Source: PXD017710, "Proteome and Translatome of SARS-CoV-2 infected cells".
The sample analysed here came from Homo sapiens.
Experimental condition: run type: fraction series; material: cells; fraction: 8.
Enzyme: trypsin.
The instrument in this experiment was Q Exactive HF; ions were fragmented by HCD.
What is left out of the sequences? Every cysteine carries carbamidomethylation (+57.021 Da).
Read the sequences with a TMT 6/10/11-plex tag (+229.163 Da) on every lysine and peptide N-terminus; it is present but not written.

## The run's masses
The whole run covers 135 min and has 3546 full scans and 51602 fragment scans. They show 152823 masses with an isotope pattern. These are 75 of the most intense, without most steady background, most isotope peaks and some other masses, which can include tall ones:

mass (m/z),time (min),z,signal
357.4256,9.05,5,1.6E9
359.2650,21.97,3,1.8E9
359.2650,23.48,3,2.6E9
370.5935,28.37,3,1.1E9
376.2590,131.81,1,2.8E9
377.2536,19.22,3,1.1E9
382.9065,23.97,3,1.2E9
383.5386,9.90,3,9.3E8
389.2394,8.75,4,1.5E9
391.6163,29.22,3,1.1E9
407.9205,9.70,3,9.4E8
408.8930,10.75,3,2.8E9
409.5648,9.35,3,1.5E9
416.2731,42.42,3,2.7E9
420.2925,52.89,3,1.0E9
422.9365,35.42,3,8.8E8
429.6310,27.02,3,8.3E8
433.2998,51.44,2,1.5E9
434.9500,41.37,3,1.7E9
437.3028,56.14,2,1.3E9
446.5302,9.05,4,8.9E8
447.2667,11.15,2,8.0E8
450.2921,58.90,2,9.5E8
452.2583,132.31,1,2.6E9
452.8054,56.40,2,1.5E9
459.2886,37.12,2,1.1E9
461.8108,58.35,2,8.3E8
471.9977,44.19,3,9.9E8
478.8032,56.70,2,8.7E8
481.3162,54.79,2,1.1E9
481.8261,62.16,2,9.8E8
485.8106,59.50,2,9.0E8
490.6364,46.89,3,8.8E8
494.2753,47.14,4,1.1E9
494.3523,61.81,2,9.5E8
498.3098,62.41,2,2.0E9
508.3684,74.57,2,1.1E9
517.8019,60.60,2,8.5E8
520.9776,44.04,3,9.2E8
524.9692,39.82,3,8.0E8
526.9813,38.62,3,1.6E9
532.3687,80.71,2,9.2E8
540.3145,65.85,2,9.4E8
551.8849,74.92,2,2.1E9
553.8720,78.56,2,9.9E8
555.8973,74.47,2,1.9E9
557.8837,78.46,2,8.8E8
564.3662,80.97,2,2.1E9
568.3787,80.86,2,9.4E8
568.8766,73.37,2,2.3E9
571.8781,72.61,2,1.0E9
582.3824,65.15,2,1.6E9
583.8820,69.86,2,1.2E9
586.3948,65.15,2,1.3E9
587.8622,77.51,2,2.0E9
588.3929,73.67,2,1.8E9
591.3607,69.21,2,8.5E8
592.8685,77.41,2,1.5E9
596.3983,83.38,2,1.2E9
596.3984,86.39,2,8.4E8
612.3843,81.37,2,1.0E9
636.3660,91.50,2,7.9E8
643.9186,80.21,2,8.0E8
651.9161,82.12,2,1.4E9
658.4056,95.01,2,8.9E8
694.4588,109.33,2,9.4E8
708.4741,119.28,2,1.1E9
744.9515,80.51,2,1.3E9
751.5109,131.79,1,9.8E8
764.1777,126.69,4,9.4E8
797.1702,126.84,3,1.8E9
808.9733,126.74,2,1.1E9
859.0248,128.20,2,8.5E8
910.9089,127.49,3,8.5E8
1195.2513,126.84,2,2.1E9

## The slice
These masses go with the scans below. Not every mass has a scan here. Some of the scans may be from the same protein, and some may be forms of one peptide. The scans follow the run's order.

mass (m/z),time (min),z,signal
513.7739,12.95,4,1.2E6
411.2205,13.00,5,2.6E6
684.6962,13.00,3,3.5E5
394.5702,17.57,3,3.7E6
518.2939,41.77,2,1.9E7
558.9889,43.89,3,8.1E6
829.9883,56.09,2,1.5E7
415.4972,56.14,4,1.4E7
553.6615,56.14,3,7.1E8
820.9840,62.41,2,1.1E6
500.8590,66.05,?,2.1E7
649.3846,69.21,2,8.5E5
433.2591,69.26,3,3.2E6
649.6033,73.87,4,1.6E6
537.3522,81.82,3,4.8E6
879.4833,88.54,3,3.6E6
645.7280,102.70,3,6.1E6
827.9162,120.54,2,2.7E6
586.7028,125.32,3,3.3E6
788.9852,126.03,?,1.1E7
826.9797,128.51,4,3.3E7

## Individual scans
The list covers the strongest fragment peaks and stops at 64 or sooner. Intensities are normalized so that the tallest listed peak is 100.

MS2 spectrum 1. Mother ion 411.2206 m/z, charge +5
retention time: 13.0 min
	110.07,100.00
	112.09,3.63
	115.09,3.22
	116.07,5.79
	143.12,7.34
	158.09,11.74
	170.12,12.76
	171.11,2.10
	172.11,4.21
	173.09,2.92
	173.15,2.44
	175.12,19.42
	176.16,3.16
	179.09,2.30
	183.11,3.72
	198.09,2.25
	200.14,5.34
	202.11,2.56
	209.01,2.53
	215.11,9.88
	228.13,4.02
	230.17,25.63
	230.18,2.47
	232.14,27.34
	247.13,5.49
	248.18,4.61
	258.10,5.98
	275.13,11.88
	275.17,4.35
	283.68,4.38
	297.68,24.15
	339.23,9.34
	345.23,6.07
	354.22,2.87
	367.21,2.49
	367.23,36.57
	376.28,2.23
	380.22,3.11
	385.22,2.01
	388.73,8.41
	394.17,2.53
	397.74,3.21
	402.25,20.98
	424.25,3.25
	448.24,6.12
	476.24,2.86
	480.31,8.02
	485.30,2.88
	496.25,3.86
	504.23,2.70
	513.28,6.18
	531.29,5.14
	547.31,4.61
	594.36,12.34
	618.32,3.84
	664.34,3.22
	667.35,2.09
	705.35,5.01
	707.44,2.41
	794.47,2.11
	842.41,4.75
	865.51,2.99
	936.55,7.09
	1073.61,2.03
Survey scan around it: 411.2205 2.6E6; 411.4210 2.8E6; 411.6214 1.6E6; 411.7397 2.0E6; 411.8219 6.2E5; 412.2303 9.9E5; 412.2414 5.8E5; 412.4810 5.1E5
Shortlist: {"HLNLSAAHHHSSEGLGR": 0.99}
Protein: F-box/LRR-repeat protein 18 (FBXL18, Q96ME1)
Peak labels:
	110.07,100.00 "immonium H"
	112.09,3.63 "immonium R-17"
	115.09,3.22 "none"
	116.07,5.79 "none"
	143.12,7.34 "int. GL-28"
	158.09,11.74 "y1-17"
	170.12,12.76 "none"
	171.11,2.10 "int. GL"
	172.11,4.21 "none"
	173.09,2.92 "none"
	173.15,2.44 "none"
	175.12,19.42 "y1"
	176.16,3.16 "none"
	179.09,2.30 "none"
	183.11,3.72 "none"
	198.09,2.25 "none"
	200.14,5.34 "int. LN-28"
	202.11,2.56 "none"
	209.01,2.53 "none"
	215.11,9.88 "y2-17"
	228.13,4.02 "int. LN"
	230.17,25.63 "whole tag"
	230.18,2.47 "none"
	232.14,27.34 "y2"
	247.13,5.49 "int. HH-28"
	248.18,4.61 "none"
	258.10,5.98 "none"
	275.13,11.88 "int. HH"
	275.17,4.35 "none"
	283.68,4.38 "none"
	297.68,24.15 "b3^2"
	339.23,9.34 "a1"
	345.23,6.07 "y3"
	354.22,2.87 "b4^2"
	367.21,2.49 "none"
	367.23,36.57 "b1"
	376.28,2.23 "none"
	380.22,3.11 "none"
	385.22,2.01 "y4-17"
	388.73,8.41 "b5-18^2"
	394.17,2.53 "none"
	397.74,3.21 "b5^2"
	402.25,20.98 "y4"
	424.25,3.25 "b6-18^2"
	448.24,6.12 "none"
	476.24,2.86 "none"
	480.31,8.02 "b2"
	485.30,2.88 "none"
	496.25,3.86 "none"
	504.23,2.70 "none"
	513.28,6.18 "y5-18"
	531.29,5.14 "y5"
	547.31,4.61 "none"
	594.36,12.34 "b3"
	618.32,3.84 "y6"
	664.34,3.22 "none"
	667.35,2.09 "none"
	705.35,5.01 "y7"
	707.44,2.41 "b4"
	794.47,2.11 "b5"
	842.41,4.75 "y8"
	865.51,2.99 "b6"
	936.55,7.09 "b7"
	1073.61,2.03 "b8"

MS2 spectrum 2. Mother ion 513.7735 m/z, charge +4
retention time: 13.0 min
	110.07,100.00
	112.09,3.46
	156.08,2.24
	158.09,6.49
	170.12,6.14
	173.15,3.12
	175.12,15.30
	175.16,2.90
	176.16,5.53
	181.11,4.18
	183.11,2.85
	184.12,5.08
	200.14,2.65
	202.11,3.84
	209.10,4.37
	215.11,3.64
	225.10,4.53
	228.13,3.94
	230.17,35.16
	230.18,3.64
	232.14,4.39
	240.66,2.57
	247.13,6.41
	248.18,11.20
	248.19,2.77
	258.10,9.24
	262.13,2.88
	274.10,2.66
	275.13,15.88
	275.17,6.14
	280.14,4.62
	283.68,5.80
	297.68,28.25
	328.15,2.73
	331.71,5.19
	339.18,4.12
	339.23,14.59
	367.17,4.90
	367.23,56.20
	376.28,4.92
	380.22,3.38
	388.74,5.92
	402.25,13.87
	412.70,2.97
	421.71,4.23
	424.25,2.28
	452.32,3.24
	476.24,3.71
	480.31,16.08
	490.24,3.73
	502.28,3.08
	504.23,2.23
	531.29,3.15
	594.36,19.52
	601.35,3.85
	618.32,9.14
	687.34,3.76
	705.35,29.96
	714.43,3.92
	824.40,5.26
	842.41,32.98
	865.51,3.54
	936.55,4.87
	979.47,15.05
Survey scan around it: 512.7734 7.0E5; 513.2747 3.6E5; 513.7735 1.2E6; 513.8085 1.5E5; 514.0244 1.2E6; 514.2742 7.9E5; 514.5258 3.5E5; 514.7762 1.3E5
Same neutral mass as scan 1, in a different charge state and at about the same time. The peaks in common include that scan's b7, y1, y2, y4, y5, y6, y7 and y8.
Shortlist: {"HLNLSAAHHHSSEGLGR": 0.99}
Protein: F-box/LRR-repeat protein 18 (FBXL18, Q96ME1)
Peak labels:
	110.07,100.00 "immonium H"
	112.09,3.46 "immonium R-17"
	156.08,2.24 "none"
	158.09,6.49 "y1-17"
	170.12,6.14 "none"
	173.15,3.12 "none"
	175.12,15.30 "y1"
	175.16,2.90 "none"
	176.16,5.53 "none"
	181.11,4.18 "int. AH-28"
	183.11,2.85 "none"
	184.12,5.08 "b1^2"
	200.14,2.65 "int. LN-28"
	202.11,3.84 "none"
	209.10,4.37 "int. AH"
	215.11,3.64 "y2-17"
	225.10,4.53 "int. HS"
	228.13,3.94 "int. LN"
	230.17,35.16 "whole tag"
	230.18,3.64 "none"
	232.14,4.39 "y2"
	240.66,2.57 "b2^2"
	247.13,6.41 "int. HH-28"
	248.18,11.20 "none"
	248.19,2.77 "none"
	258.10,9.24 "none"
	262.13,2.88 "none"
	274.10,2.66 "int. SEG"
	275.13,15.88 "int. HH"
	275.17,6.14 "none"
	280.14,4.62 "int. AAH"
	283.68,5.80 "none"
	297.68,28.25 "b3^2"
	328.15,2.73 "none"
	331.71,5.19 "none"
	339.18,4.12 "none"
	339.23,14.59 "a1"
	367.17,4.90 "int. SAAH"
	367.23,56.20 "b1"
	376.28,4.92 "none"
	380.22,3.38 "none"
	388.74,5.92 "b5-18^2"
	402.25,13.87 "y4"
	412.70,2.97 "y8-18^2"
	421.71,4.23 "y8^2"
	424.25,2.28 "b6-18^2"
	452.32,3.24 "a2"
	476.24,3.71 "none"
	480.31,16.08 "b2"
	490.24,3.73 "y9^2"
	502.28,3.08 "none"
	504.23,2.23 "none"
	531.29,3.15 "y5"
	594.36,19.52 "b3"
	601.35,3.85 "none"
	618.32,9.14 "y6"
	687.34,3.76 "y7-18"
	705.35,29.96 "y7"
	714.43,3.92 "none"
	824.40,5.26 "y8-18"
	842.41,32.98 "y8"
	865.51,3.54 "b6"
	936.55,4.87 "b7"
	979.47,15.05 "y9"

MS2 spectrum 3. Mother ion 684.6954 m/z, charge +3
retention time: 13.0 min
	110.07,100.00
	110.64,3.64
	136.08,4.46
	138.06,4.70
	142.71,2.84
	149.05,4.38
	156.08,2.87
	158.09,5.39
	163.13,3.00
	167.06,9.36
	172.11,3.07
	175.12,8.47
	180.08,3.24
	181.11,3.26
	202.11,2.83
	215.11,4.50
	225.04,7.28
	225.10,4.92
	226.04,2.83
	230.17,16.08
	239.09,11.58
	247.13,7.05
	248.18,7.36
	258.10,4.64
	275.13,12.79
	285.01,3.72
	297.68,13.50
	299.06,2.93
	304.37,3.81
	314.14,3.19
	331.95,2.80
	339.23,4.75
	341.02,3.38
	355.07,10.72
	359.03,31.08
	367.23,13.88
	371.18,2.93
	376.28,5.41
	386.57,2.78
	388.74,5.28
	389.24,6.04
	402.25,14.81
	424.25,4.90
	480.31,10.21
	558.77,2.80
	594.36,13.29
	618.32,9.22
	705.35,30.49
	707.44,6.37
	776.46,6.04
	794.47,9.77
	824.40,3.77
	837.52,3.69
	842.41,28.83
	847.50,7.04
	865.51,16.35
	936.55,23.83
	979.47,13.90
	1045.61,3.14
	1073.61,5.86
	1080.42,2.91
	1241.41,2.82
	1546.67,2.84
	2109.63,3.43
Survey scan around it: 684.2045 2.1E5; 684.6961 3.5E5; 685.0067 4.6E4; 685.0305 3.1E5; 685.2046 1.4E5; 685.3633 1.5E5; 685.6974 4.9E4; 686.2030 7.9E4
The same neutral mass as scan 2, in a different charge state and at about the same time. Recurring here: that scan's b6, b7, y1, y4, y6, y7, y8 and y9.
Shortlist: {"HLNLSAAHHHSSEGLGR": 0.99}
Protein: F-box/LRR-repeat protein 18 (FBXL18, Q96ME1)
Peak labels:
	110.07,100.00 "immonium H"
	110.64,3.64 "none"
	136.08,4.46 "none"
	138.06,4.70 "none"
	142.71,2.84 "none"
	149.05,4.38 "none"
	156.08,2.87 "none"
	158.09,5.39 "y1-17"
	163.13,3.00 "none"
	167.06,9.36 "none"
	172.11,3.07 "none"
	175.12,8.47 "y1"
	180.08,3.24 "none"
	181.11,3.26 "none"
	202.11,2.83 "none"
	215.11,4.50 "y2-17"
	225.04,7.28 "none"
	225.10,4.92 "int. HS"
	226.04,2.83 "none"
	230.17,16.08 "whole tag"
	239.09,11.58 "none"
	247.13,7.05 "int. HH-28"
	248.18,7.36 "none"
	258.10,4.64 "none"
	275.13,12.79 "int. HH"
	285.01,3.72 "none"
	297.68,13.50 "b3^2"
	299.06,2.93 "none"
	304.37,3.81 "none"
	314.14,3.19 "none"
	331.95,2.80 "none"
	339.23,4.75 "a1"
	341.02,3.38 "none"
	355.07,10.72 "none"
	359.03,31.08 "none"
	367.23,13.88 "b1"
	371.18,2.93 "none"
	376.28,5.41 "none"
	386.57,2.78 "none"
	388.74,5.28 "b5-18^2"
	389.24,6.04 "none"
	402.25,14.81 "y4"
	424.25,4.90 "b6-18^2"
	480.31,10.21 "b2"
	558.77,2.80 "y10^2"
	594.36,13.29 "b3"
	618.32,9.22 "y6"
	705.35,30.49 "y7"
	707.44,6.37 "b4"
	776.46,6.04 "b5-18"
	794.47,9.77 "b5"
	824.40,3.77 "y8-18"
	837.52,3.69 "a6"
	842.41,28.83 "y8"
	847.50,7.04 "b6-18"
	865.51,16.35 "b6"
	936.55,23.83 "b7"
	979.47,13.90 "y9"
	1045.61,3.14 "a8"
	1073.61,5.86 "b8"
	1080.42,2.91 "none"
	1241.41,2.82 "none"
	1546.67,2.84 "none"
	2109.63,3.43 "none"

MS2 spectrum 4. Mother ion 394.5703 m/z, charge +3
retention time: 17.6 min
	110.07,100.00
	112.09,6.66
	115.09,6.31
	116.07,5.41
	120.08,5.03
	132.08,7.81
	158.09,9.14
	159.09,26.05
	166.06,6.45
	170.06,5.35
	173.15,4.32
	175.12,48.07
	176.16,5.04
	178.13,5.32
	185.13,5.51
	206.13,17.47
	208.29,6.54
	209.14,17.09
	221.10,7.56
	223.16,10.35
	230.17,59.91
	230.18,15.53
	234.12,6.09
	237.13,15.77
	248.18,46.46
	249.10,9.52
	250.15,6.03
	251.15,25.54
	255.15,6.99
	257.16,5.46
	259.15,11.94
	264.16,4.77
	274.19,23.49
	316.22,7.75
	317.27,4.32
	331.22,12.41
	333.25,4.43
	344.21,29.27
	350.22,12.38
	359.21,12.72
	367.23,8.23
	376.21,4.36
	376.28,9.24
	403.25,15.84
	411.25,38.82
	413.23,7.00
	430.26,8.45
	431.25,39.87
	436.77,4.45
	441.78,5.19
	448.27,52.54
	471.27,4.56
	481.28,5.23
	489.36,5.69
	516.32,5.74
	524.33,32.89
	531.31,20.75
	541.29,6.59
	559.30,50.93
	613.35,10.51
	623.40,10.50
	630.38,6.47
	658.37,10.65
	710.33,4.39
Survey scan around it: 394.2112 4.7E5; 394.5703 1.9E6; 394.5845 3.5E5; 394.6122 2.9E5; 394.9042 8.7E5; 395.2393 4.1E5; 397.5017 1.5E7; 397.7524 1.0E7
Shortlist: {"NSQVLHVR": 0.99}
Protein: Ectonucleoside triphosphate diphosphohydrolase 7 (ENTPD7, Q9NQZ7)
Peak labels:
	110.07,100.00 "immonium H"
	112.09,6.66 "immonium R-17"
	115.09,6.31 "none"
	116.07,5.41 "none"
	120.08,5.03 "none"
	132.08,7.81 "none"
	158.09,9.14 "y1-17"
	159.09,26.05 "none"
	166.06,6.45 "none"
	170.06,5.35 "none"
	173.15,4.32 "none"
	175.12,48.07 "y1"
	176.16,5.04 "none"
	178.13,5.32 "none"
	185.13,5.51 "none"
	206.13,17.47 "y3^2"
	208.29,6.54 "none"
	209.14,17.09 "int. HV-28"
	221.10,7.56 "none"
	223.16,10.35 "int. LH-28"
	230.17,59.91 "whole tag"
	230.18,15.53 "none"
	234.12,6.09 "none"
	237.13,15.77 "int. HV"
	248.18,46.46 "none"
	249.10,9.52 "none"
	250.15,6.03 "none"
	251.15,25.54 "int. LH"
	255.15,6.99 "none"
	257.16,5.46 "y2-17"
	259.15,11.94 "none"
	264.16,4.77 "none"
	274.19,23.49 "y2"
	316.22,7.75 "a1"
	317.27,4.32 "none"
	331.22,12.41 "none"
	333.25,4.43 "none"
	344.21,29.27 "b1"
	350.22,12.38 "int. VLH"
	359.21,12.72 "none"
	367.23,8.23 "none"
	376.21,4.36 "none"
	376.28,9.24 "none"
	403.25,15.84 "a2"
	411.25,38.82 "y3"
	413.23,7.00 "b2-18"
	430.26,8.45 "none"
	431.25,39.87 "b2"
	436.77,4.45 "none"
	441.78,5.19 "none"
	448.27,52.54 "none"
	471.27,4.56 "none"
	481.28,5.23 "none"
	489.36,5.69 "none"
	516.32,5.74 "none"
	524.33,32.89 "y4"
	531.31,20.75 "a3"
	541.29,6.59 "b3-18"
	559.30,50.93 "b3"
	613.35,10.51 "none"
	623.40,10.50 "y5"
	630.38,6.47 "a4"
	658.37,10.65 "b4"
	710.33,4.39 "none"

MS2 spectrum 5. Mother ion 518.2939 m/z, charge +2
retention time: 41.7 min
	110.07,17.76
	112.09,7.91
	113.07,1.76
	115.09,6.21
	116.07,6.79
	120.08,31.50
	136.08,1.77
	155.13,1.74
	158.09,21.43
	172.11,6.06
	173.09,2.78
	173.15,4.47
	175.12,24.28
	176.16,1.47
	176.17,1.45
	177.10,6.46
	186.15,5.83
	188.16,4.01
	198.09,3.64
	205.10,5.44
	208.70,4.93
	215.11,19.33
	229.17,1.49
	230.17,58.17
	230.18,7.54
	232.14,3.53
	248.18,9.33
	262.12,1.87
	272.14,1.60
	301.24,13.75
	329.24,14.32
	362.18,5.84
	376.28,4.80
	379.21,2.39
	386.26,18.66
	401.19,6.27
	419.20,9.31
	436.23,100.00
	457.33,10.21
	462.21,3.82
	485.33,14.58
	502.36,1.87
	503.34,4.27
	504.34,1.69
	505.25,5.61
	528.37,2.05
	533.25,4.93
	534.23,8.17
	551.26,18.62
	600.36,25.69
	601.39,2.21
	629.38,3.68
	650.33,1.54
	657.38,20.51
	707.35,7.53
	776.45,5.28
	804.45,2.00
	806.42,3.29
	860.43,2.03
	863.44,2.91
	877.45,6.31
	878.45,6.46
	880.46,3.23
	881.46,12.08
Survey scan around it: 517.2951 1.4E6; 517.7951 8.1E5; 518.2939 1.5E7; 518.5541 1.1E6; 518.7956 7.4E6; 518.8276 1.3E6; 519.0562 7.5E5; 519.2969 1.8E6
Shortlist: unassigned

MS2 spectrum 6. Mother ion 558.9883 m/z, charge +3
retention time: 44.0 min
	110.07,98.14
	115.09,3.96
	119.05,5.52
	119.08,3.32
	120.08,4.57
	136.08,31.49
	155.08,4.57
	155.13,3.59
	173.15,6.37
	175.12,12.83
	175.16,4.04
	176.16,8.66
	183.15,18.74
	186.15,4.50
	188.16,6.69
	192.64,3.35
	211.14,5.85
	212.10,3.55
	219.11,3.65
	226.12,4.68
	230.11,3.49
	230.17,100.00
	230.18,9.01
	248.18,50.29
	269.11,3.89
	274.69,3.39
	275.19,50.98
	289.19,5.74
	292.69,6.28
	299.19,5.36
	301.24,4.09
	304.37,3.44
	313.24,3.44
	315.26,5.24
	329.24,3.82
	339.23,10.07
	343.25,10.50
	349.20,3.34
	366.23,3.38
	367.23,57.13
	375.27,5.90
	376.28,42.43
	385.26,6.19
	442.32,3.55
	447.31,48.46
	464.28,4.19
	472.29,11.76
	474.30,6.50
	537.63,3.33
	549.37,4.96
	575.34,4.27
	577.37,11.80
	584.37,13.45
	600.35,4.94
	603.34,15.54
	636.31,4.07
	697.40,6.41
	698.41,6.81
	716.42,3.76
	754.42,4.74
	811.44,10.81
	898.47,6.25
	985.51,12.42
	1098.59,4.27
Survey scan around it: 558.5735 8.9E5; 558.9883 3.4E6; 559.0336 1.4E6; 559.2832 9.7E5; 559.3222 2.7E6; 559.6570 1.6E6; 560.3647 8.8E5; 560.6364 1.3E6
Shortlist: {"HPLLSSGGPQSPLR": 0.99}
Protein: Calmodulin-regulated spectrin-associated protein 3 (CAMSAP3, Q9P1Y5)
Peak labels:
	110.07,98.14 "immonium H"
	115.09,3.96 "none"
	119.05,5.52 "none"
	119.08,3.32 "none"
	120.08,4.57 "none"
	136.08,31.49 "none"
	155.08,4.57 "none"
	155.13,3.59 "none"
	173.15,6.37 "none"
	175.12,12.83 "y1"
	175.16,4.04 "none"
	176.16,8.66 "none"
	183.15,18.74 "none"
	186.15,4.50 "none"
	188.16,6.69 "none"
	192.64,3.35 "none"
	211.14,5.85 "none"
	212.10,3.55 "int. GGP"
	219.11,3.65 "none"
	226.12,4.68 "none"
	230.11,3.49 "none"
	230.17,100.00 "whole tag"
	230.18,9.01 "none"
	248.18,50.29 "none"
	269.11,3.89 "none"
	274.69,3.39 "none"
	275.19,50.98 "none"
	289.19,5.74 "b3^2"
	292.69,6.28 "none"
	299.19,5.36 "none"
	301.24,4.09 "none"
	304.37,3.44 "none"
	313.24,3.44 "none"
	315.26,5.24 "none"
	329.24,3.82 "none"
	339.23,10.07 "a1"
	343.25,10.50 "none"
	349.20,3.34 "y6^2"
	366.23,3.38 "none"
	367.23,57.13 "b1"
	375.27,5.90 "none"
	376.28,42.43 "none"
	385.26,6.19 "y3"
	442.32,3.55 "none"
	447.31,48.46 "none"
	464.28,4.19 "b2"
	472.29,11.76 "y4"
	474.30,6.50 "none"
	537.63,3.33 "none"
	549.37,4.96 "a3"
	575.34,4.27 "none"
	577.37,11.80 "b3"
	584.37,13.45 "none"
	600.35,4.94 "y5"
	603.34,15.54 "none"
	636.31,4.07 "none"
	697.40,6.41 "y6"
	698.41,6.81 "none"
	716.42,3.76 "none"
	754.42,4.74 "y7"
	811.44,10.81 "y8"
	898.47,6.25 "y9"
	985.51,12.42 "y10"
	1098.59,4.27 "y11"

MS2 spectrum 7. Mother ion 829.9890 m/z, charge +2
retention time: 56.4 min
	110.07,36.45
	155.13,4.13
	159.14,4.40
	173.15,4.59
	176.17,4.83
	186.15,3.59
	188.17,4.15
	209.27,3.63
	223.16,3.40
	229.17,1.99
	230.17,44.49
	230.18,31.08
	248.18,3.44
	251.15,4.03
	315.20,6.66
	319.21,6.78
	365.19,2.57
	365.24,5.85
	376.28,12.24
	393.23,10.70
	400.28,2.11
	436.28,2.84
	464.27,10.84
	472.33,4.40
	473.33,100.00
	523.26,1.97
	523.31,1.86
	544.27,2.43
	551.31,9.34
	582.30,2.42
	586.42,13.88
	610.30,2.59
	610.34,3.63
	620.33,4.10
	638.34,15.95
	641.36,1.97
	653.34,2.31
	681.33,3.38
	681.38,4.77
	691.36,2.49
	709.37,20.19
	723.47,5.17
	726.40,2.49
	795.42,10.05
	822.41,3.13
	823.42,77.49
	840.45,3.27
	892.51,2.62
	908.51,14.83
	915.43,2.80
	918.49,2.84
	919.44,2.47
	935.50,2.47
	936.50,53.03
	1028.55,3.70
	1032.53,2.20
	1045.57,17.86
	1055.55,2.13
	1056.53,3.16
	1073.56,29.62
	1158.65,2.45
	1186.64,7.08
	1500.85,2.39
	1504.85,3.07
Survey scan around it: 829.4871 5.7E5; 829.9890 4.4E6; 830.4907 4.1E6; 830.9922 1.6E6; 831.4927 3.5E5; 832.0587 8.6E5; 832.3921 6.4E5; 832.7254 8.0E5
Shortlist: {"YASSANLHLPK": 0.99}
Protein: Alpha-1-antiproteinase (SERPINA1, P34955, Bos taurus), a common contaminant
Peak labels:
	110.07,36.45 "immonium H"
	155.13,4.13 "none"
	159.14,4.40 "none"
	173.15,4.59 "none"
	176.17,4.83 "none"
	186.15,3.59 "none"
	188.17,4.15 "none"
	209.27,3.63 "none"
	223.16,3.40 "int. LH-28"
	229.17,1.99 "none"
	230.17,44.49 "whole tag"
	230.18,31.08 "none"
	248.18,3.44 "none"
	251.15,4.03 "int. LH"
	315.20,6.66 "none"
	319.21,6.78 "none"
	365.19,2.57 "int. NLH"
	365.24,5.85 "a1"
	376.28,12.24 "y1"
	393.23,10.70 "b1"
	400.28,2.11 "none"
	436.28,2.84 "a2"
	464.27,10.84 "b2"
	472.33,4.40 "none"
	473.33,100.00 "y2"
	523.26,1.97 "none"
	523.31,1.86 "a3"
	544.27,2.43 "none"
	551.31,9.34 "b3"
	582.30,2.42 "none"
	586.42,13.88 "y3"
	610.30,2.59 "none"
	610.34,3.63 "a4"
	620.33,4.10 "b4-18"
	638.34,15.95 "b4"
	641.36,1.97 "none"
	653.34,2.31 "none"
	681.33,3.38 "none"
	681.38,4.77 "a5"
	691.36,2.49 "b5-18"
	709.37,20.19 "b5"
	723.47,5.17 "y4"
	726.40,2.49 "none"
	795.42,10.05 "a6"
	822.41,3.13 "none"
	823.42,77.49 "b6"
	840.45,3.27 "none"
	892.51,2.62 "none"
	908.51,14.83 "a7"
	915.43,2.80 "none"
	918.49,2.84 "b7-18"
	919.44,2.47 "none"
	935.50,2.47 "none"
	936.50,53.03 "b7"
	1028.55,3.70 "none"
	1032.53,2.20 "none"
	1045.57,17.86 "a8"
	1055.55,2.13 "b8-18"
	1056.53,3.16 "b8-17"
	1073.56,29.62 "b8"
	1158.65,2.45 "a9"
	1186.64,7.08 "b9"
	1500.85,2.39 "none"
	1504.85,3.07 "none"

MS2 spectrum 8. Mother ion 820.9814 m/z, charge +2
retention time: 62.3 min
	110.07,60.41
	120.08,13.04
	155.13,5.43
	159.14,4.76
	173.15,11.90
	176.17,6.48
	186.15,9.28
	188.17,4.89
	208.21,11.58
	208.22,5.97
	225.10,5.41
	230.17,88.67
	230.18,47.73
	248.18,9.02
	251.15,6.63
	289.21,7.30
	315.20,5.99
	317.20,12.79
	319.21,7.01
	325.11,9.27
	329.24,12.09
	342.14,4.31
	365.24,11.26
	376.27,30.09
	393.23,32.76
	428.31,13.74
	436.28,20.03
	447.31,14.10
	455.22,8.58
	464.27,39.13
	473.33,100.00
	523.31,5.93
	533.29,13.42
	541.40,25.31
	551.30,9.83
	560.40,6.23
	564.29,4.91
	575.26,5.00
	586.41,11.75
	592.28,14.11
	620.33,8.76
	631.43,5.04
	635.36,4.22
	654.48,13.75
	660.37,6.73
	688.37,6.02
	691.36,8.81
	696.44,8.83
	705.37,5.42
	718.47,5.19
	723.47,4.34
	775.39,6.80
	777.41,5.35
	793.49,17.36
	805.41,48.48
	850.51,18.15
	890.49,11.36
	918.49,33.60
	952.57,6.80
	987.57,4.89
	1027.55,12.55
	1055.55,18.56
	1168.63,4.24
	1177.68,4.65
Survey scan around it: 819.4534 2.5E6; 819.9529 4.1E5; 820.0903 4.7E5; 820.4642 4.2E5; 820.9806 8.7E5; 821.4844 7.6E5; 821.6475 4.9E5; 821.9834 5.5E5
Compared with scan 7, this peptide measures about 18.02 Da lighter. Shared peaks include scan 7's b1, b2, b3, y1, y2, y3 and y4. Shifted by that mass: scan 7's b4 to 620.33, b5 to 691.36, b6 to 805.41, b7 to 918.49, b8 to 1055.55.
Shortlist: {"YASS[Dehydrated]ANLHLPK": 0.55, "YAS[Dehydrated]SANLHLPK": 0.30, "another sequence or form": 0.15}
These differ only in where the modification sits.
Protein: Alpha-1-antiproteinase (SERPINA1, P34955, Bos taurus), a common contaminant
Peak labels for the leading candidate:
	110.07,60.41 "immonium H"
	120.08,13.04 "none"
	155.13,5.43 "none"
	159.14,4.76 "none"
	173.15,11.90 "none"
	176.17,6.48 "none"
	186.15,9.28 "none"
	188.17,4.89 "none"
	208.21,11.58 "none"
	208.22,5.97 "none"
	225.10,5.41 "none"
	230.17,88.67 "whole tag"
	230.18,47.73 "none"
	248.18,9.02 "none"
	251.15,6.63 "int. LH"
	289.21,7.30 "none"
	315.20,5.99 "none"
	317.20,12.79 "none"
	319.21,7.01 "none"
	325.11,9.27 "none"
	329.24,12.09 "none"
	342.14,4.31 "int. SS[Dehydrated]AN"
	365.24,11.26 "a1"
	376.27,30.09 "y1"
	393.23,32.76 "b1"
	428.31,13.74 "none"
	436.28,20.03 "a2"
	447.31,14.10 "none"
	455.22,8.58 "none"
	464.27,39.13 "b2"
	473.33,100.00 "y2"
	523.31,5.93 "a3"
	533.29,13.42 "b3-18"
	541.40,25.31 "none"
	551.30,9.83 "b3"
	560.40,6.23 "none"
	564.29,4.91 "none"
	575.26,5.00 "none"
	586.41,11.75 "y3"
	592.28,14.11 "none"
	620.33,8.76 "b4"
	631.43,5.04 "none"
	635.36,4.22 "none"
	654.48,13.75 "none"
	660.37,6.73 "none"
	688.37,6.02 "none"
	691.36,8.81 "b5"
	696.44,8.83 "none"
	705.37,5.42 "none"
	718.47,5.19 "none"
	723.47,4.34 "y4"
	775.39,6.80 "none"
	777.41,5.35 "a6"
	793.49,17.36 "none"
	805.41,48.48 "b6"
	850.51,18.15 "none"
	890.49,11.36 "a7"
	918.49,33.60 "b7"
	952.57,6.80 "none"
	987.57,4.89 "none"
	1027.55,12.55 "a8"
	1055.55,18.56 "b8"
	1168.63,4.24 "b9"
	1177.68,4.65 "y9"

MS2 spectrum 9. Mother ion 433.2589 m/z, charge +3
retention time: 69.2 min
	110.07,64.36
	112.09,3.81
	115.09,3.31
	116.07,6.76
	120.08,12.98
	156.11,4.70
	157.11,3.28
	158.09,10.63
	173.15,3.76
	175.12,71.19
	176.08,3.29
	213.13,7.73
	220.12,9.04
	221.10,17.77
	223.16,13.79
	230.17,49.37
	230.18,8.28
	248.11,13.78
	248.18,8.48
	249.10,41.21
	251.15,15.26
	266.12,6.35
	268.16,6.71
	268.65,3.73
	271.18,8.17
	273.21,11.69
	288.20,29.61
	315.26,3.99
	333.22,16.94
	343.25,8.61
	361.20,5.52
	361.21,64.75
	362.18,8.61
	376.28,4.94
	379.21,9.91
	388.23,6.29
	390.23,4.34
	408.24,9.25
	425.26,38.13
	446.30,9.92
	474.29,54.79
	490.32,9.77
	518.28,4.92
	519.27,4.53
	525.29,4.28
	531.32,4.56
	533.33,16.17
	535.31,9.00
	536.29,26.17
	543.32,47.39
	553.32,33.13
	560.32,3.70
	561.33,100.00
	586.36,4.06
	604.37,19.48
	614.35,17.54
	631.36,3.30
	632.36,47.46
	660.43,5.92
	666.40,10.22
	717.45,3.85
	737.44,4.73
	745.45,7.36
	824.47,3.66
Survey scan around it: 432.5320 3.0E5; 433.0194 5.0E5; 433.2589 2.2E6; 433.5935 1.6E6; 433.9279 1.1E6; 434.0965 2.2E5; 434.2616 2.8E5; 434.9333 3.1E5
Shortlist: {"MLSALQHLR": 0.99}
Protein: F-box/LRR-repeat protein 18 (FBXL18, Q96ME1)
Peak labels:
	110.07,64.36 "immonium H"
	112.09,3.81 "immonium R-17"
	115.09,3.31 "none"
	116.07,6.76 "none"
	120.08,12.98 "none"
	156.11,4.70 "none"
	157.11,3.28 "y1-18"
	158.09,10.63 "y1-17"
	173.15,3.76 "none"
	175.12,71.19 "y1"
	176.08,3.29 "none"
	213.13,7.73 "y3^2"
	220.12,9.04 "none"
	221.10,17.77 "none"
	223.16,13.79 "int. HL-28"
	230.17,49.37 "whole tag"
	230.18,8.28 "none"
	248.11,13.78 "none"
	248.18,8.48 "none"
	249.10,41.21 "none"
	251.15,15.26 "int. HL"
	266.12,6.35 "int. QH"
	268.16,6.71 "none"
	268.65,3.73 "y4-17^2"
	271.18,8.17 "y2-17"
	273.21,11.69 "none"
	288.20,29.61 "y2"
	315.26,3.99 "none"
	333.22,16.94 "a1"
	343.25,8.61 "none"
	361.20,5.52 "none"
	361.21,64.75 "b1"
	362.18,8.61 "none"
	376.28,4.94 "none"
	379.21,9.91 "int. LQH"
	388.23,6.29 "none"
	390.23,4.34 "none"
	408.24,9.25 "y3-17"
	425.26,38.13 "y3"
	446.30,9.92 "a2"
	474.29,54.79 "b2"
	490.32,9.77 "none"
	518.28,4.92 "none"
	519.27,4.53 "none"
	525.29,4.28 "none"
	531.32,4.56 "none"
	533.33,16.17 "a3"
	535.31,9.00 "y4-18"
	536.29,26.17 "y4-17"
	543.32,47.39 "b3-18"
	553.32,33.13 "y4"
	560.32,3.70 "none"
	561.33,100.00 "b3"
	586.36,4.06 "none"
	604.37,19.48 "a4"
	614.35,17.54 "b4-18"
	631.36,3.30 "none"
	632.36,47.46 "b4"
	660.43,5.92 "none"
	666.40,10.22 "y5"
	717.45,3.85 "a5"
	737.44,4.73 "y6"
	745.45,7.36 "b5"
	824.47,3.66 "y7"

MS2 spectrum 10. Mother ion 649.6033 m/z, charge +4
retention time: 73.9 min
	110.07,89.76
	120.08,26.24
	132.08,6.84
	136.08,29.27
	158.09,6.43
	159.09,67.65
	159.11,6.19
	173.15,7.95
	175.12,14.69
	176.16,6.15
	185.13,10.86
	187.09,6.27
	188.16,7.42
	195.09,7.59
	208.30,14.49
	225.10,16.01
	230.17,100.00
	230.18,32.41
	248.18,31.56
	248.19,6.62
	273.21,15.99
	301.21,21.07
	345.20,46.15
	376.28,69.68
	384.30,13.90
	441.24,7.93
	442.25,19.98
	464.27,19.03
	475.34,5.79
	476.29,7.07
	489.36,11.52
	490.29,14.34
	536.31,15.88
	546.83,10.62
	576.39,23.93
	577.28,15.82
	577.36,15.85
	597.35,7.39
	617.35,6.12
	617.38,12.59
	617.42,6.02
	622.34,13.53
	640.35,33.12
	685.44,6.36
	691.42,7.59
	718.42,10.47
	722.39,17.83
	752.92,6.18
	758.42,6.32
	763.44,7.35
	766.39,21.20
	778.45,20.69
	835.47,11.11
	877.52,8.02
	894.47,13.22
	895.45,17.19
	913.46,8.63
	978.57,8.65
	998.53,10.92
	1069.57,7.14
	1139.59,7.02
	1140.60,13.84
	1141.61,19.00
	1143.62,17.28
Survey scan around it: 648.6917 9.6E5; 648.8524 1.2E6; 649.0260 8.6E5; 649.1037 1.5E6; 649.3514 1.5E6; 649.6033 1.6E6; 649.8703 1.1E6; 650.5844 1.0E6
Shortlist: {"DPPTWSVLAGHSHTVSDSIK as its M+3 isotope": 0.99}
Protein: Talin-2 (TLN2, Q9Y4G6)
Peak labels:
	110.07,89.76 "immonium H"
	120.08,26.24 "none"
	132.08,6.84 "none"
	136.08,29.27 "none"
	158.09,6.43 "none"
	159.09,67.65 "immonium W"
	159.11,6.19 "none"
	173.15,7.95 "none"
	175.12,14.69 "none"
	176.16,6.15 "none"
	185.13,10.86 "none"
	187.09,6.27 "none"
	188.16,7.42 "none"
	195.09,7.59 "none"
	208.30,14.49 "none"
	225.10,16.01 "none"
	230.17,100.00 "whole tag"
	230.18,32.41 "none"
	248.18,31.56 "none"
	248.19,6.62 "none"
	273.21,15.99 "none"
	301.21,21.07 "none"
	345.20,46.15 "b1"
	376.28,69.68 "y1"
	384.30,13.90 "none"
	441.24,7.93 "none"
	442.25,19.98 "b2"
	464.27,19.03 "none"
	475.34,5.79 "none"
	476.29,7.07 "none"
	489.36,11.52 "y2"
	490.29,14.34 "none"
	536.31,15.88 "none"
	546.83,10.62 "none"
	576.39,23.93 "y3"
	577.28,15.82 "none"
	577.36,15.85 "none"
	597.35,7.39 "none"
	617.35,6.12 "none"
	617.38,12.59 "none"
	617.42,6.02 "none"
	622.34,13.53 "b4-18"
	640.35,33.12 "b4"
	685.44,6.36 "none"
	691.42,7.59 "y4"
	718.42,10.47 "none"
	722.39,17.83 "none"
	752.92,6.18 "none"
	758.42,6.32 "none"
	763.44,7.35 "none"
	766.39,21.20 "none"
	778.45,20.69 "y5"
	835.47,11.11 "none"
	877.52,8.02 "y6"
	894.47,13.22 "none"
	895.45,17.19 "b6-18"
	913.46,8.63 "b6"
	978.57,8.65 "y7"
	998.53,10.92 "none"
	1069.57,7.14 "none"
	1139.59,7.02 "none"
	1140.60,13.84 "none"
	1141.61,19.00 "none"
	1143.62,17.28 "none"

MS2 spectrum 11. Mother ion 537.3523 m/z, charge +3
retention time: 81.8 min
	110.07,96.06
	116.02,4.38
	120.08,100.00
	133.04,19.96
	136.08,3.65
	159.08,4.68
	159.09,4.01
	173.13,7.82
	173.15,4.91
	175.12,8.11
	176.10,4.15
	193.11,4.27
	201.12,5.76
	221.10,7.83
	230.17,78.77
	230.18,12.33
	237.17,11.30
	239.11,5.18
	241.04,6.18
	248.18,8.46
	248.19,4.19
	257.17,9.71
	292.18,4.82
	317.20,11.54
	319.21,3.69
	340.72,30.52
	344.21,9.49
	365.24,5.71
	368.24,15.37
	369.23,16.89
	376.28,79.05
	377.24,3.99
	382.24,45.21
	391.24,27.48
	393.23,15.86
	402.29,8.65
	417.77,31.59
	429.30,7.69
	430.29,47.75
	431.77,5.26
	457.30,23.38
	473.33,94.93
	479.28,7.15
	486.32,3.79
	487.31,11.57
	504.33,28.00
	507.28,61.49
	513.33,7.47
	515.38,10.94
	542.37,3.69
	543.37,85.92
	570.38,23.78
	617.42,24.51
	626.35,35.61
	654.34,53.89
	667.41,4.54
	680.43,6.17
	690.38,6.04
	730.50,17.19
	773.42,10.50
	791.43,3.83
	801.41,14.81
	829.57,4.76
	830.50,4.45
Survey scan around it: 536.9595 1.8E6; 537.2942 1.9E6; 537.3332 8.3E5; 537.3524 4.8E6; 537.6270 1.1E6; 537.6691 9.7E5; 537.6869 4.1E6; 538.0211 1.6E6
Shortlist: {"SLIHTVLLQK": 0.99}
Protein: F-box/LRR-repeat protein 18 (FBXL18, Q96ME1)
Peak labels:
	110.07,96.06 "immonium H"
	116.02,4.38 "none"
	120.08,100.00 "none"
	133.04,19.96 "none"
	136.08,3.65 "none"
	159.08,4.68 "none"
	159.09,4.01 "none"
	173.13,7.82 "int. TV-28"
	173.15,4.91 "none"
	175.12,8.11 "none"
	176.10,4.15 "none"
	193.11,4.27 "none"
	201.12,5.76 "int. TV"
	221.10,7.83 "int. HT-18"
	230.17,78.77 "whole tag"
	230.18,12.33 "none"
	237.17,11.30 "none"
	239.11,5.18 "int. HT"
	241.04,6.18 "none"
	248.18,8.46 "none"
	248.19,4.19 "none"
	257.17,9.71 "none"
	292.18,4.82 "none"
	317.20,11.54 "b1"
	319.21,3.69 "none"
	340.72,30.52 "b4^2"
	344.21,9.49 "none"
	365.24,5.71 "none"
	368.24,15.37 "none"
	369.23,16.89 "none"
	376.28,79.05 "y1"
	377.24,3.99 "none"
	382.24,45.21 "b5-18^2"
	391.24,27.48 "b5^2"
	393.23,15.86 "none"
	402.29,8.65 "a2"
	417.77,31.59 "none"
	429.30,7.69 "none"
	430.29,47.75 "b2"
	431.77,5.26 "b6-18^2"
	457.30,23.38 "y6-17^2"
	473.33,94.93 "none"
	479.28,7.15 "none"
	486.32,3.79 "y2-18"
	487.31,11.57 "y2-17"
	504.33,28.00 "y2"
	507.28,61.49 "none"
	513.33,7.47 "none"
	515.38,10.94 "a3"
	542.37,3.69 "none"
	543.37,85.92 "b3"
	570.38,23.78 "none"
	617.42,24.51 "y3"
	626.35,35.61 "none"
	654.34,53.89 "none"
	667.41,4.54 "none"
	680.43,6.17 "b4"
	690.38,6.04 "none"
	730.50,17.19 "y4"
	773.42,10.50 "none"
	791.43,3.83 "none"
	801.41,14.81 "none"
	829.57,4.76 "y5"
	830.50,4.45 "none"

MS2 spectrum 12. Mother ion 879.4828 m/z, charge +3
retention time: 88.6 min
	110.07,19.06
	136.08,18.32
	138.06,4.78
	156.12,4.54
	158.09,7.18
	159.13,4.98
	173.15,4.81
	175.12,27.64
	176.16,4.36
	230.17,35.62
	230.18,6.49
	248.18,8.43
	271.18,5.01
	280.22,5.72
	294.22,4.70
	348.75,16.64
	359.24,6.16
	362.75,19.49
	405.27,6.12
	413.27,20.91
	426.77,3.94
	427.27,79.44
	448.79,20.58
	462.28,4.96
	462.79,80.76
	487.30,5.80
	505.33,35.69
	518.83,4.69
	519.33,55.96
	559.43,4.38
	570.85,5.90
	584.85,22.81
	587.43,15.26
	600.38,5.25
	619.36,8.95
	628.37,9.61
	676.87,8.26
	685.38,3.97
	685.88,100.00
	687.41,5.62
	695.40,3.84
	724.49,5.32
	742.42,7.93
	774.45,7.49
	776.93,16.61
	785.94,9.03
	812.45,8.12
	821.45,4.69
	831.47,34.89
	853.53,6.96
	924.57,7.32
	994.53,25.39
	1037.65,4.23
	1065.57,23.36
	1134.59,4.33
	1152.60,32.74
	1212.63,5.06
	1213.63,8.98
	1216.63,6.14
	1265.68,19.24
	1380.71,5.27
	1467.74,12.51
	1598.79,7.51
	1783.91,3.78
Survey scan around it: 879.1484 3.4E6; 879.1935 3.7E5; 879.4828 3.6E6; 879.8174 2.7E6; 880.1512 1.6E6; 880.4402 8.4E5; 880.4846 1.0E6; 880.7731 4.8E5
Shortlist: unassigned

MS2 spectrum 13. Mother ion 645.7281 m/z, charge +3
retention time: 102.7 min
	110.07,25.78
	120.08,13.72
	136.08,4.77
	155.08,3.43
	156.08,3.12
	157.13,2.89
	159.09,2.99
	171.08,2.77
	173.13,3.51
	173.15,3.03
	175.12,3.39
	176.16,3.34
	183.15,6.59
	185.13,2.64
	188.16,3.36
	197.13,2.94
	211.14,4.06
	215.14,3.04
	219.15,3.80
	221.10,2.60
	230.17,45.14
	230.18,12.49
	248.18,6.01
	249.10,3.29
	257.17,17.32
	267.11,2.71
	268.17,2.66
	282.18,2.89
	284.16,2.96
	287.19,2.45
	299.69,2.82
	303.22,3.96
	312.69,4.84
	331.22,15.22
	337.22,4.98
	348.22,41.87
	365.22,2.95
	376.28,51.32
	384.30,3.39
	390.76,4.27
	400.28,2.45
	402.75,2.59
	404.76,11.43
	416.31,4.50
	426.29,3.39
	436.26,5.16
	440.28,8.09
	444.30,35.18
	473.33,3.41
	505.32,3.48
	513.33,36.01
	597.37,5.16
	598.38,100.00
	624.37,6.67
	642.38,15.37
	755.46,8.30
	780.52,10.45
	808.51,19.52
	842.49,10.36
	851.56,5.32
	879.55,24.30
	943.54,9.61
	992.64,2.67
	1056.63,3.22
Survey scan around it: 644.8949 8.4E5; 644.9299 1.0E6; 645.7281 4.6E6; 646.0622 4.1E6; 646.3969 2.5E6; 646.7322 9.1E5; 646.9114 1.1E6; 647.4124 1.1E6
Shortlist: {"TLPGPLALTSLEHK": 0.99}
Protein: Calmodulin-regulated spectrin-associated protein 3 (CAMSAP3, Q9P1Y5)
Peak labels:
	110.07,25.78 "immonium H"
	120.08,13.72 "none"
	136.08,4.77 "none"
	155.08,3.43 "int. PG"
	156.08,3.12 "none"
	157.13,2.89 "int. LA-28"
	159.09,2.99 "none"
	171.08,2.77 "none"
	173.13,3.51 "none"
	173.15,3.03 "none"
	175.12,3.39 "none"
	176.16,3.34 "none"
	183.15,6.59 "int. LP-28"
	185.13,2.64 "int. LA"
	188.16,3.36 "none"
	197.13,2.94 "int. LT-18"
	211.14,4.06 "int. LP"
	215.14,3.04 "int. LT"
	219.15,3.80 "none"
	221.10,2.60 "none"
	230.17,45.14 "whole tag"
	230.18,12.49 "none"
	248.18,6.01 "none"
	249.10,3.29 "int. EH-18"
	257.17,17.32 "y2^2"
	267.11,2.71 "int. EH"
	268.17,2.66 "int. LPG"
	282.18,2.89 "int. PLA"
	284.16,2.96 "none"
	287.19,2.45 "none"
	299.69,2.82 "none"
	303.22,3.96 "a1"
	312.69,4.84 "y3-18^2"
	331.22,15.22 "b1"
	337.22,4.98 "none"
	348.22,41.87 "none"
	365.22,2.95 "int. LPGP"
	376.28,51.32 "y1"
	384.30,3.39 "none"
	390.76,4.27 "none"
	400.28,2.45 "none"
	402.75,2.59 "none"
	404.76,11.43 "none"
	416.31,4.50 "a2"
	426.29,3.39 "b2-18"
	436.26,5.16 "int. PGPLA"
	440.28,8.09 "none"
	444.30,35.18 "b2"
	473.33,3.41 "none"
	505.32,3.48 "none"
	513.33,36.01 "y2"
	597.37,5.16 "none"
	598.38,100.00 "b4"
	624.37,6.67 "y3-18"
	642.38,15.37 "y3"
	755.46,8.30 "y4"
	780.52,10.45 "a6"
	808.51,19.52 "b6"
	842.49,10.36 "y5"
	851.56,5.32 "a7"
	879.55,24.30 "b7"
	943.54,9.61 "y6"
	992.64,2.67 "b8"
	1056.63,3.22 "y7"

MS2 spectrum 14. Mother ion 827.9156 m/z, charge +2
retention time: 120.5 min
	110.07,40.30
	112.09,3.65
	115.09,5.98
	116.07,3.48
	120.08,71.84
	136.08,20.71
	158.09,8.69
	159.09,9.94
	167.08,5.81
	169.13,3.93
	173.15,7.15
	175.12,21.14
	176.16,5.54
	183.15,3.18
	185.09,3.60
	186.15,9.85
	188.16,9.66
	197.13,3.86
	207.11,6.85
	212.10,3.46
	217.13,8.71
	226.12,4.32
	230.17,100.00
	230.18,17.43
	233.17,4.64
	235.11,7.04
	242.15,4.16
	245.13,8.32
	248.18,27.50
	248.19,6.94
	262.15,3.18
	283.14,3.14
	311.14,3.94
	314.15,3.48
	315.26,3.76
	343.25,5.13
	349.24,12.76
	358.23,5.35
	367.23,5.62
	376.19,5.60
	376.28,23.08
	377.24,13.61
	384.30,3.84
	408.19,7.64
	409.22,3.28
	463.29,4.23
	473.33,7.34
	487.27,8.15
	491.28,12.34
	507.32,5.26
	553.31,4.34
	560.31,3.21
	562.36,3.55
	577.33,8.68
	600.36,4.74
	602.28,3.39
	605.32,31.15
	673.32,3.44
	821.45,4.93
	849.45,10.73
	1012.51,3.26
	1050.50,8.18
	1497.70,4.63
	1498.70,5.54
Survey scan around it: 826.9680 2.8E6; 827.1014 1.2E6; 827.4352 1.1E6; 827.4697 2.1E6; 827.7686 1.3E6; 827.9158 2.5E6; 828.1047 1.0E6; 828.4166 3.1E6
Shortlist: {"FNNPFYFSFSR": 0.99}
Protein: F-box/LRR-repeat protein 18 (FBXL18, Q96ME1)
Peak labels:
	110.07,40.30 "none"
	112.09,3.65 "immonium R-17"
	115.09,5.98 "none"
	116.07,3.48 "none"
	120.08,71.84 "immonium F"
	136.08,20.71 "immonium Y"
	158.09,8.69 "y1-17"
	159.09,9.94 "none"
	167.08,5.81 "none"
	169.13,3.93 "none"
	173.15,7.15 "none"
	175.12,21.14 "y1"
	176.16,5.54 "none"
	183.15,3.18 "none"
	185.09,3.60 "none"
	186.15,9.85 "none"
	188.16,9.66 "none"
	197.13,3.86 "none"
	207.11,6.85 "none"
	212.10,3.46 "none"
	217.13,8.71 "none"
	226.12,4.32 "none"
	230.17,100.00 "whole tag"
	230.18,17.43 "none"
	233.17,4.64 "none"
	235.11,7.04 "none"
	242.15,4.16 "none"
	245.13,8.32 "none"
	248.18,27.50 "none"
	248.19,6.94 "none"
	262.15,3.18 "y2"
	283.14,3.14 "none"
	311.14,3.94 "none"
	314.15,3.48 "none"
	315.26,3.76 "none"
	343.25,5.13 "none"
	349.24,12.76 "a1"
	358.23,5.35 "none"
	367.23,5.62 "none"
	376.19,5.60 "none"
	376.28,23.08 "none"
	377.24,13.61 "b1"
	384.30,3.84 "none"
	408.19,7.64 "int. PFY"
	409.22,3.28 "y3"
	463.29,4.23 "a2"
	473.33,7.34 "none"
	487.27,8.15 "none"
	491.28,12.34 "b2"
	507.32,5.26 "none"
	553.31,4.34 "none"
	560.31,3.21 "none"
	562.36,3.55 "none"
	577.33,8.68 "a3"
	600.36,4.74 "none"
	602.28,3.39 "none"
	605.32,31.15 "b3"
	673.32,3.44 "none"
	821.45,4.93 "a5"
	849.45,10.73 "b5"
	1012.51,3.26 "b6"
	1050.50,8.18 "y8"
	1497.70,4.63 "none"
	1498.70,5.54 "none"

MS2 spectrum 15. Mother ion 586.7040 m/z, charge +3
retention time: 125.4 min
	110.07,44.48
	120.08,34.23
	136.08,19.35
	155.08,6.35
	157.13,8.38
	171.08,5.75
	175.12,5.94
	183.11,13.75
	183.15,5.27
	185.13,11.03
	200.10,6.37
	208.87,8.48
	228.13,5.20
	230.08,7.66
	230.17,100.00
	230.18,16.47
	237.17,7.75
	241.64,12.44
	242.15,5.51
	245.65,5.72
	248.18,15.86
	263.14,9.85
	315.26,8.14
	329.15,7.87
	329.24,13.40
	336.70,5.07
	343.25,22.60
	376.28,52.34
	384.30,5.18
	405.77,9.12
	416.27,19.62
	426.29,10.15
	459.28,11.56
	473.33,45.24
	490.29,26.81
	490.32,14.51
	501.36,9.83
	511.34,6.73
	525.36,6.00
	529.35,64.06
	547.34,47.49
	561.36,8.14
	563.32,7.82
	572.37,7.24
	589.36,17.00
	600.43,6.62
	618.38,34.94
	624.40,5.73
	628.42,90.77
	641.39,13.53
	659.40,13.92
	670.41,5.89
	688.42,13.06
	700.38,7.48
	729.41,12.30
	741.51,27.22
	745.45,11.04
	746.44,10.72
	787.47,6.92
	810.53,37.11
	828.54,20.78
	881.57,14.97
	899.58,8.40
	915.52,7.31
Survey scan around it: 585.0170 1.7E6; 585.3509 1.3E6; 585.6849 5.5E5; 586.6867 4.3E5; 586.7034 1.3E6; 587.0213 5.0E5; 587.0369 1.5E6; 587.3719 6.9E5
Shortlist: {"VSLVLSALQAGNK": 0.99}
Protein: Talin-2 (TLN2, Q9Y4G6)
Peak labels:
	110.07,44.48 "none"
	120.08,34.23 "none"
	136.08,19.35 "none"
	155.08,6.35 "none"
	157.13,8.38 "int. AL-28"
	171.08,5.75 "none"
	175.12,5.94 "none"
	183.11,13.75 "none"
	183.15,5.27 "none"
	185.13,11.03 "int. AL"
	200.10,6.37 "int. QA"
	208.87,8.48 "none"
	228.13,5.20 "none"
	230.08,7.66 "none"
	230.17,100.00 "whole tag"
	230.18,16.47 "none"
	237.17,7.75 "none"
	241.64,12.44 "none"
	242.15,5.51 "int. LQ"
	245.65,5.72 "none"
	248.18,15.86 "none"
	263.14,9.85 "none"
	315.26,8.14 "none"
	329.15,7.87 "none"
	329.24,13.40 "b1"
	336.70,5.07 "none"
	343.25,22.60 "none"
	376.28,52.34 "y1"
	384.30,5.18 "none"
	405.77,9.12 "none"
	416.27,19.62 "b2"
	426.29,10.15 "none"
	459.28,11.56 "none"
	473.33,45.24 "none"
	490.29,26.81 "none"
	490.32,14.51 "y2"
	501.36,9.83 "a3"
	511.34,6.73 "b3-18"
	525.36,6.00 "none"
	529.35,64.06 "b3"
	547.34,47.49 "y3"
	561.36,8.14 "none"
	563.32,7.82 "none"
	572.37,7.24 "none"
	589.36,17.00 "none"
	600.43,6.62 "a4"
	618.38,34.94 "y4"
	624.40,5.73 "none"
	628.42,90.77 "b4"
	641.39,13.53 "none"
	659.40,13.92 "none"
	670.41,5.89 "none"
	688.42,13.06 "none"
	700.38,7.48 "none"
	729.41,12.30 "y5-17"
	741.51,27.22 "b5"
	745.45,11.04 "none"
	746.44,10.72 "y5"
	787.47,6.92 "none"
	810.53,37.11 "b6-18"
	828.54,20.78 "b6"
	881.57,14.97 "b7-18"
	899.58,8.40 "b7"
	915.52,7.31 "none"

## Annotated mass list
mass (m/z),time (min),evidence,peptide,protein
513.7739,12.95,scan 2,HLNLSAAHHHSSEGLGR,FBXL18
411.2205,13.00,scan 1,HLNLSAAHHHSSEGLGR,FBXL18
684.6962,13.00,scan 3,HLNLSAAHHHSSEGLGR,FBXL18
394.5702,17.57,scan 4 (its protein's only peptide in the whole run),NSQVLHVR,ENTPD7 (rests on one peptide)
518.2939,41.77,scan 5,unlabelled,-
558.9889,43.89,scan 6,HPLLSSGGPQSPLR,CAMSAP3
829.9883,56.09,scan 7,YASSANLHLPK,"SERPINA1 of Bos taurus, a contaminant"
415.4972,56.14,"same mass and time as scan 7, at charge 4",YASSANLHLPK,"SERPINA1 of Bos taurus, a contaminant"
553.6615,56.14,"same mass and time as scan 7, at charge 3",YASSANLHLPK,"SERPINA1 of Bos taurus, a contaminant"
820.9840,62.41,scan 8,YASS[Dehydrated]ANLHLPK (site uncertain),"SERPINA1 of Bos taurus, a contaminant"
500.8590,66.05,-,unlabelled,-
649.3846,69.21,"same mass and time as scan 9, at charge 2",MLSALQHLR,FBXL18
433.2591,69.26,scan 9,MLSALQHLR,FBXL18
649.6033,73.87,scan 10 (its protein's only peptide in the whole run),DPPTWSVLAGHSHTVSDSIK as its M+3 isotope,TLN2 (rests on one peptide)
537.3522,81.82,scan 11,SLIHTVLLQK,FBXL18
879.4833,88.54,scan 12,unlabelled,-
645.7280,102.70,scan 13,TLPGPLALTSLEHK,CAMSAP3
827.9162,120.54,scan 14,FNNPFYFSFSR,FBXL18
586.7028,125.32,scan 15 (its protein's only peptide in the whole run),VSLVLSALQAGNK,TLN2 (rests on one peptide)
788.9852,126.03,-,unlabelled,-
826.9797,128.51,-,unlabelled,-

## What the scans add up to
- Scans 1, 2, 3, 9, 11 and 14: 4 peptides of F-box/LRR-repeat protein 18 (FBXL18, Q96ME1). These scans cover residues 67-76, 139-147, 313-323 and 387-403 of its 718 residues.
- Scans 6 and 13: 2 peptides of Calmodulin-regulated spectrin-associated protein 3 (CAMSAP3, Q9P1Y5). These scans cover residues 155-168 and 358-371 of its 1249 residues.
- Scans 10 and 15: 2 peptides of Talin-2 (TLN2, Q9Y4G6). These scans cover residues 1628-1647 and 1962-1974 of its 2542 residues.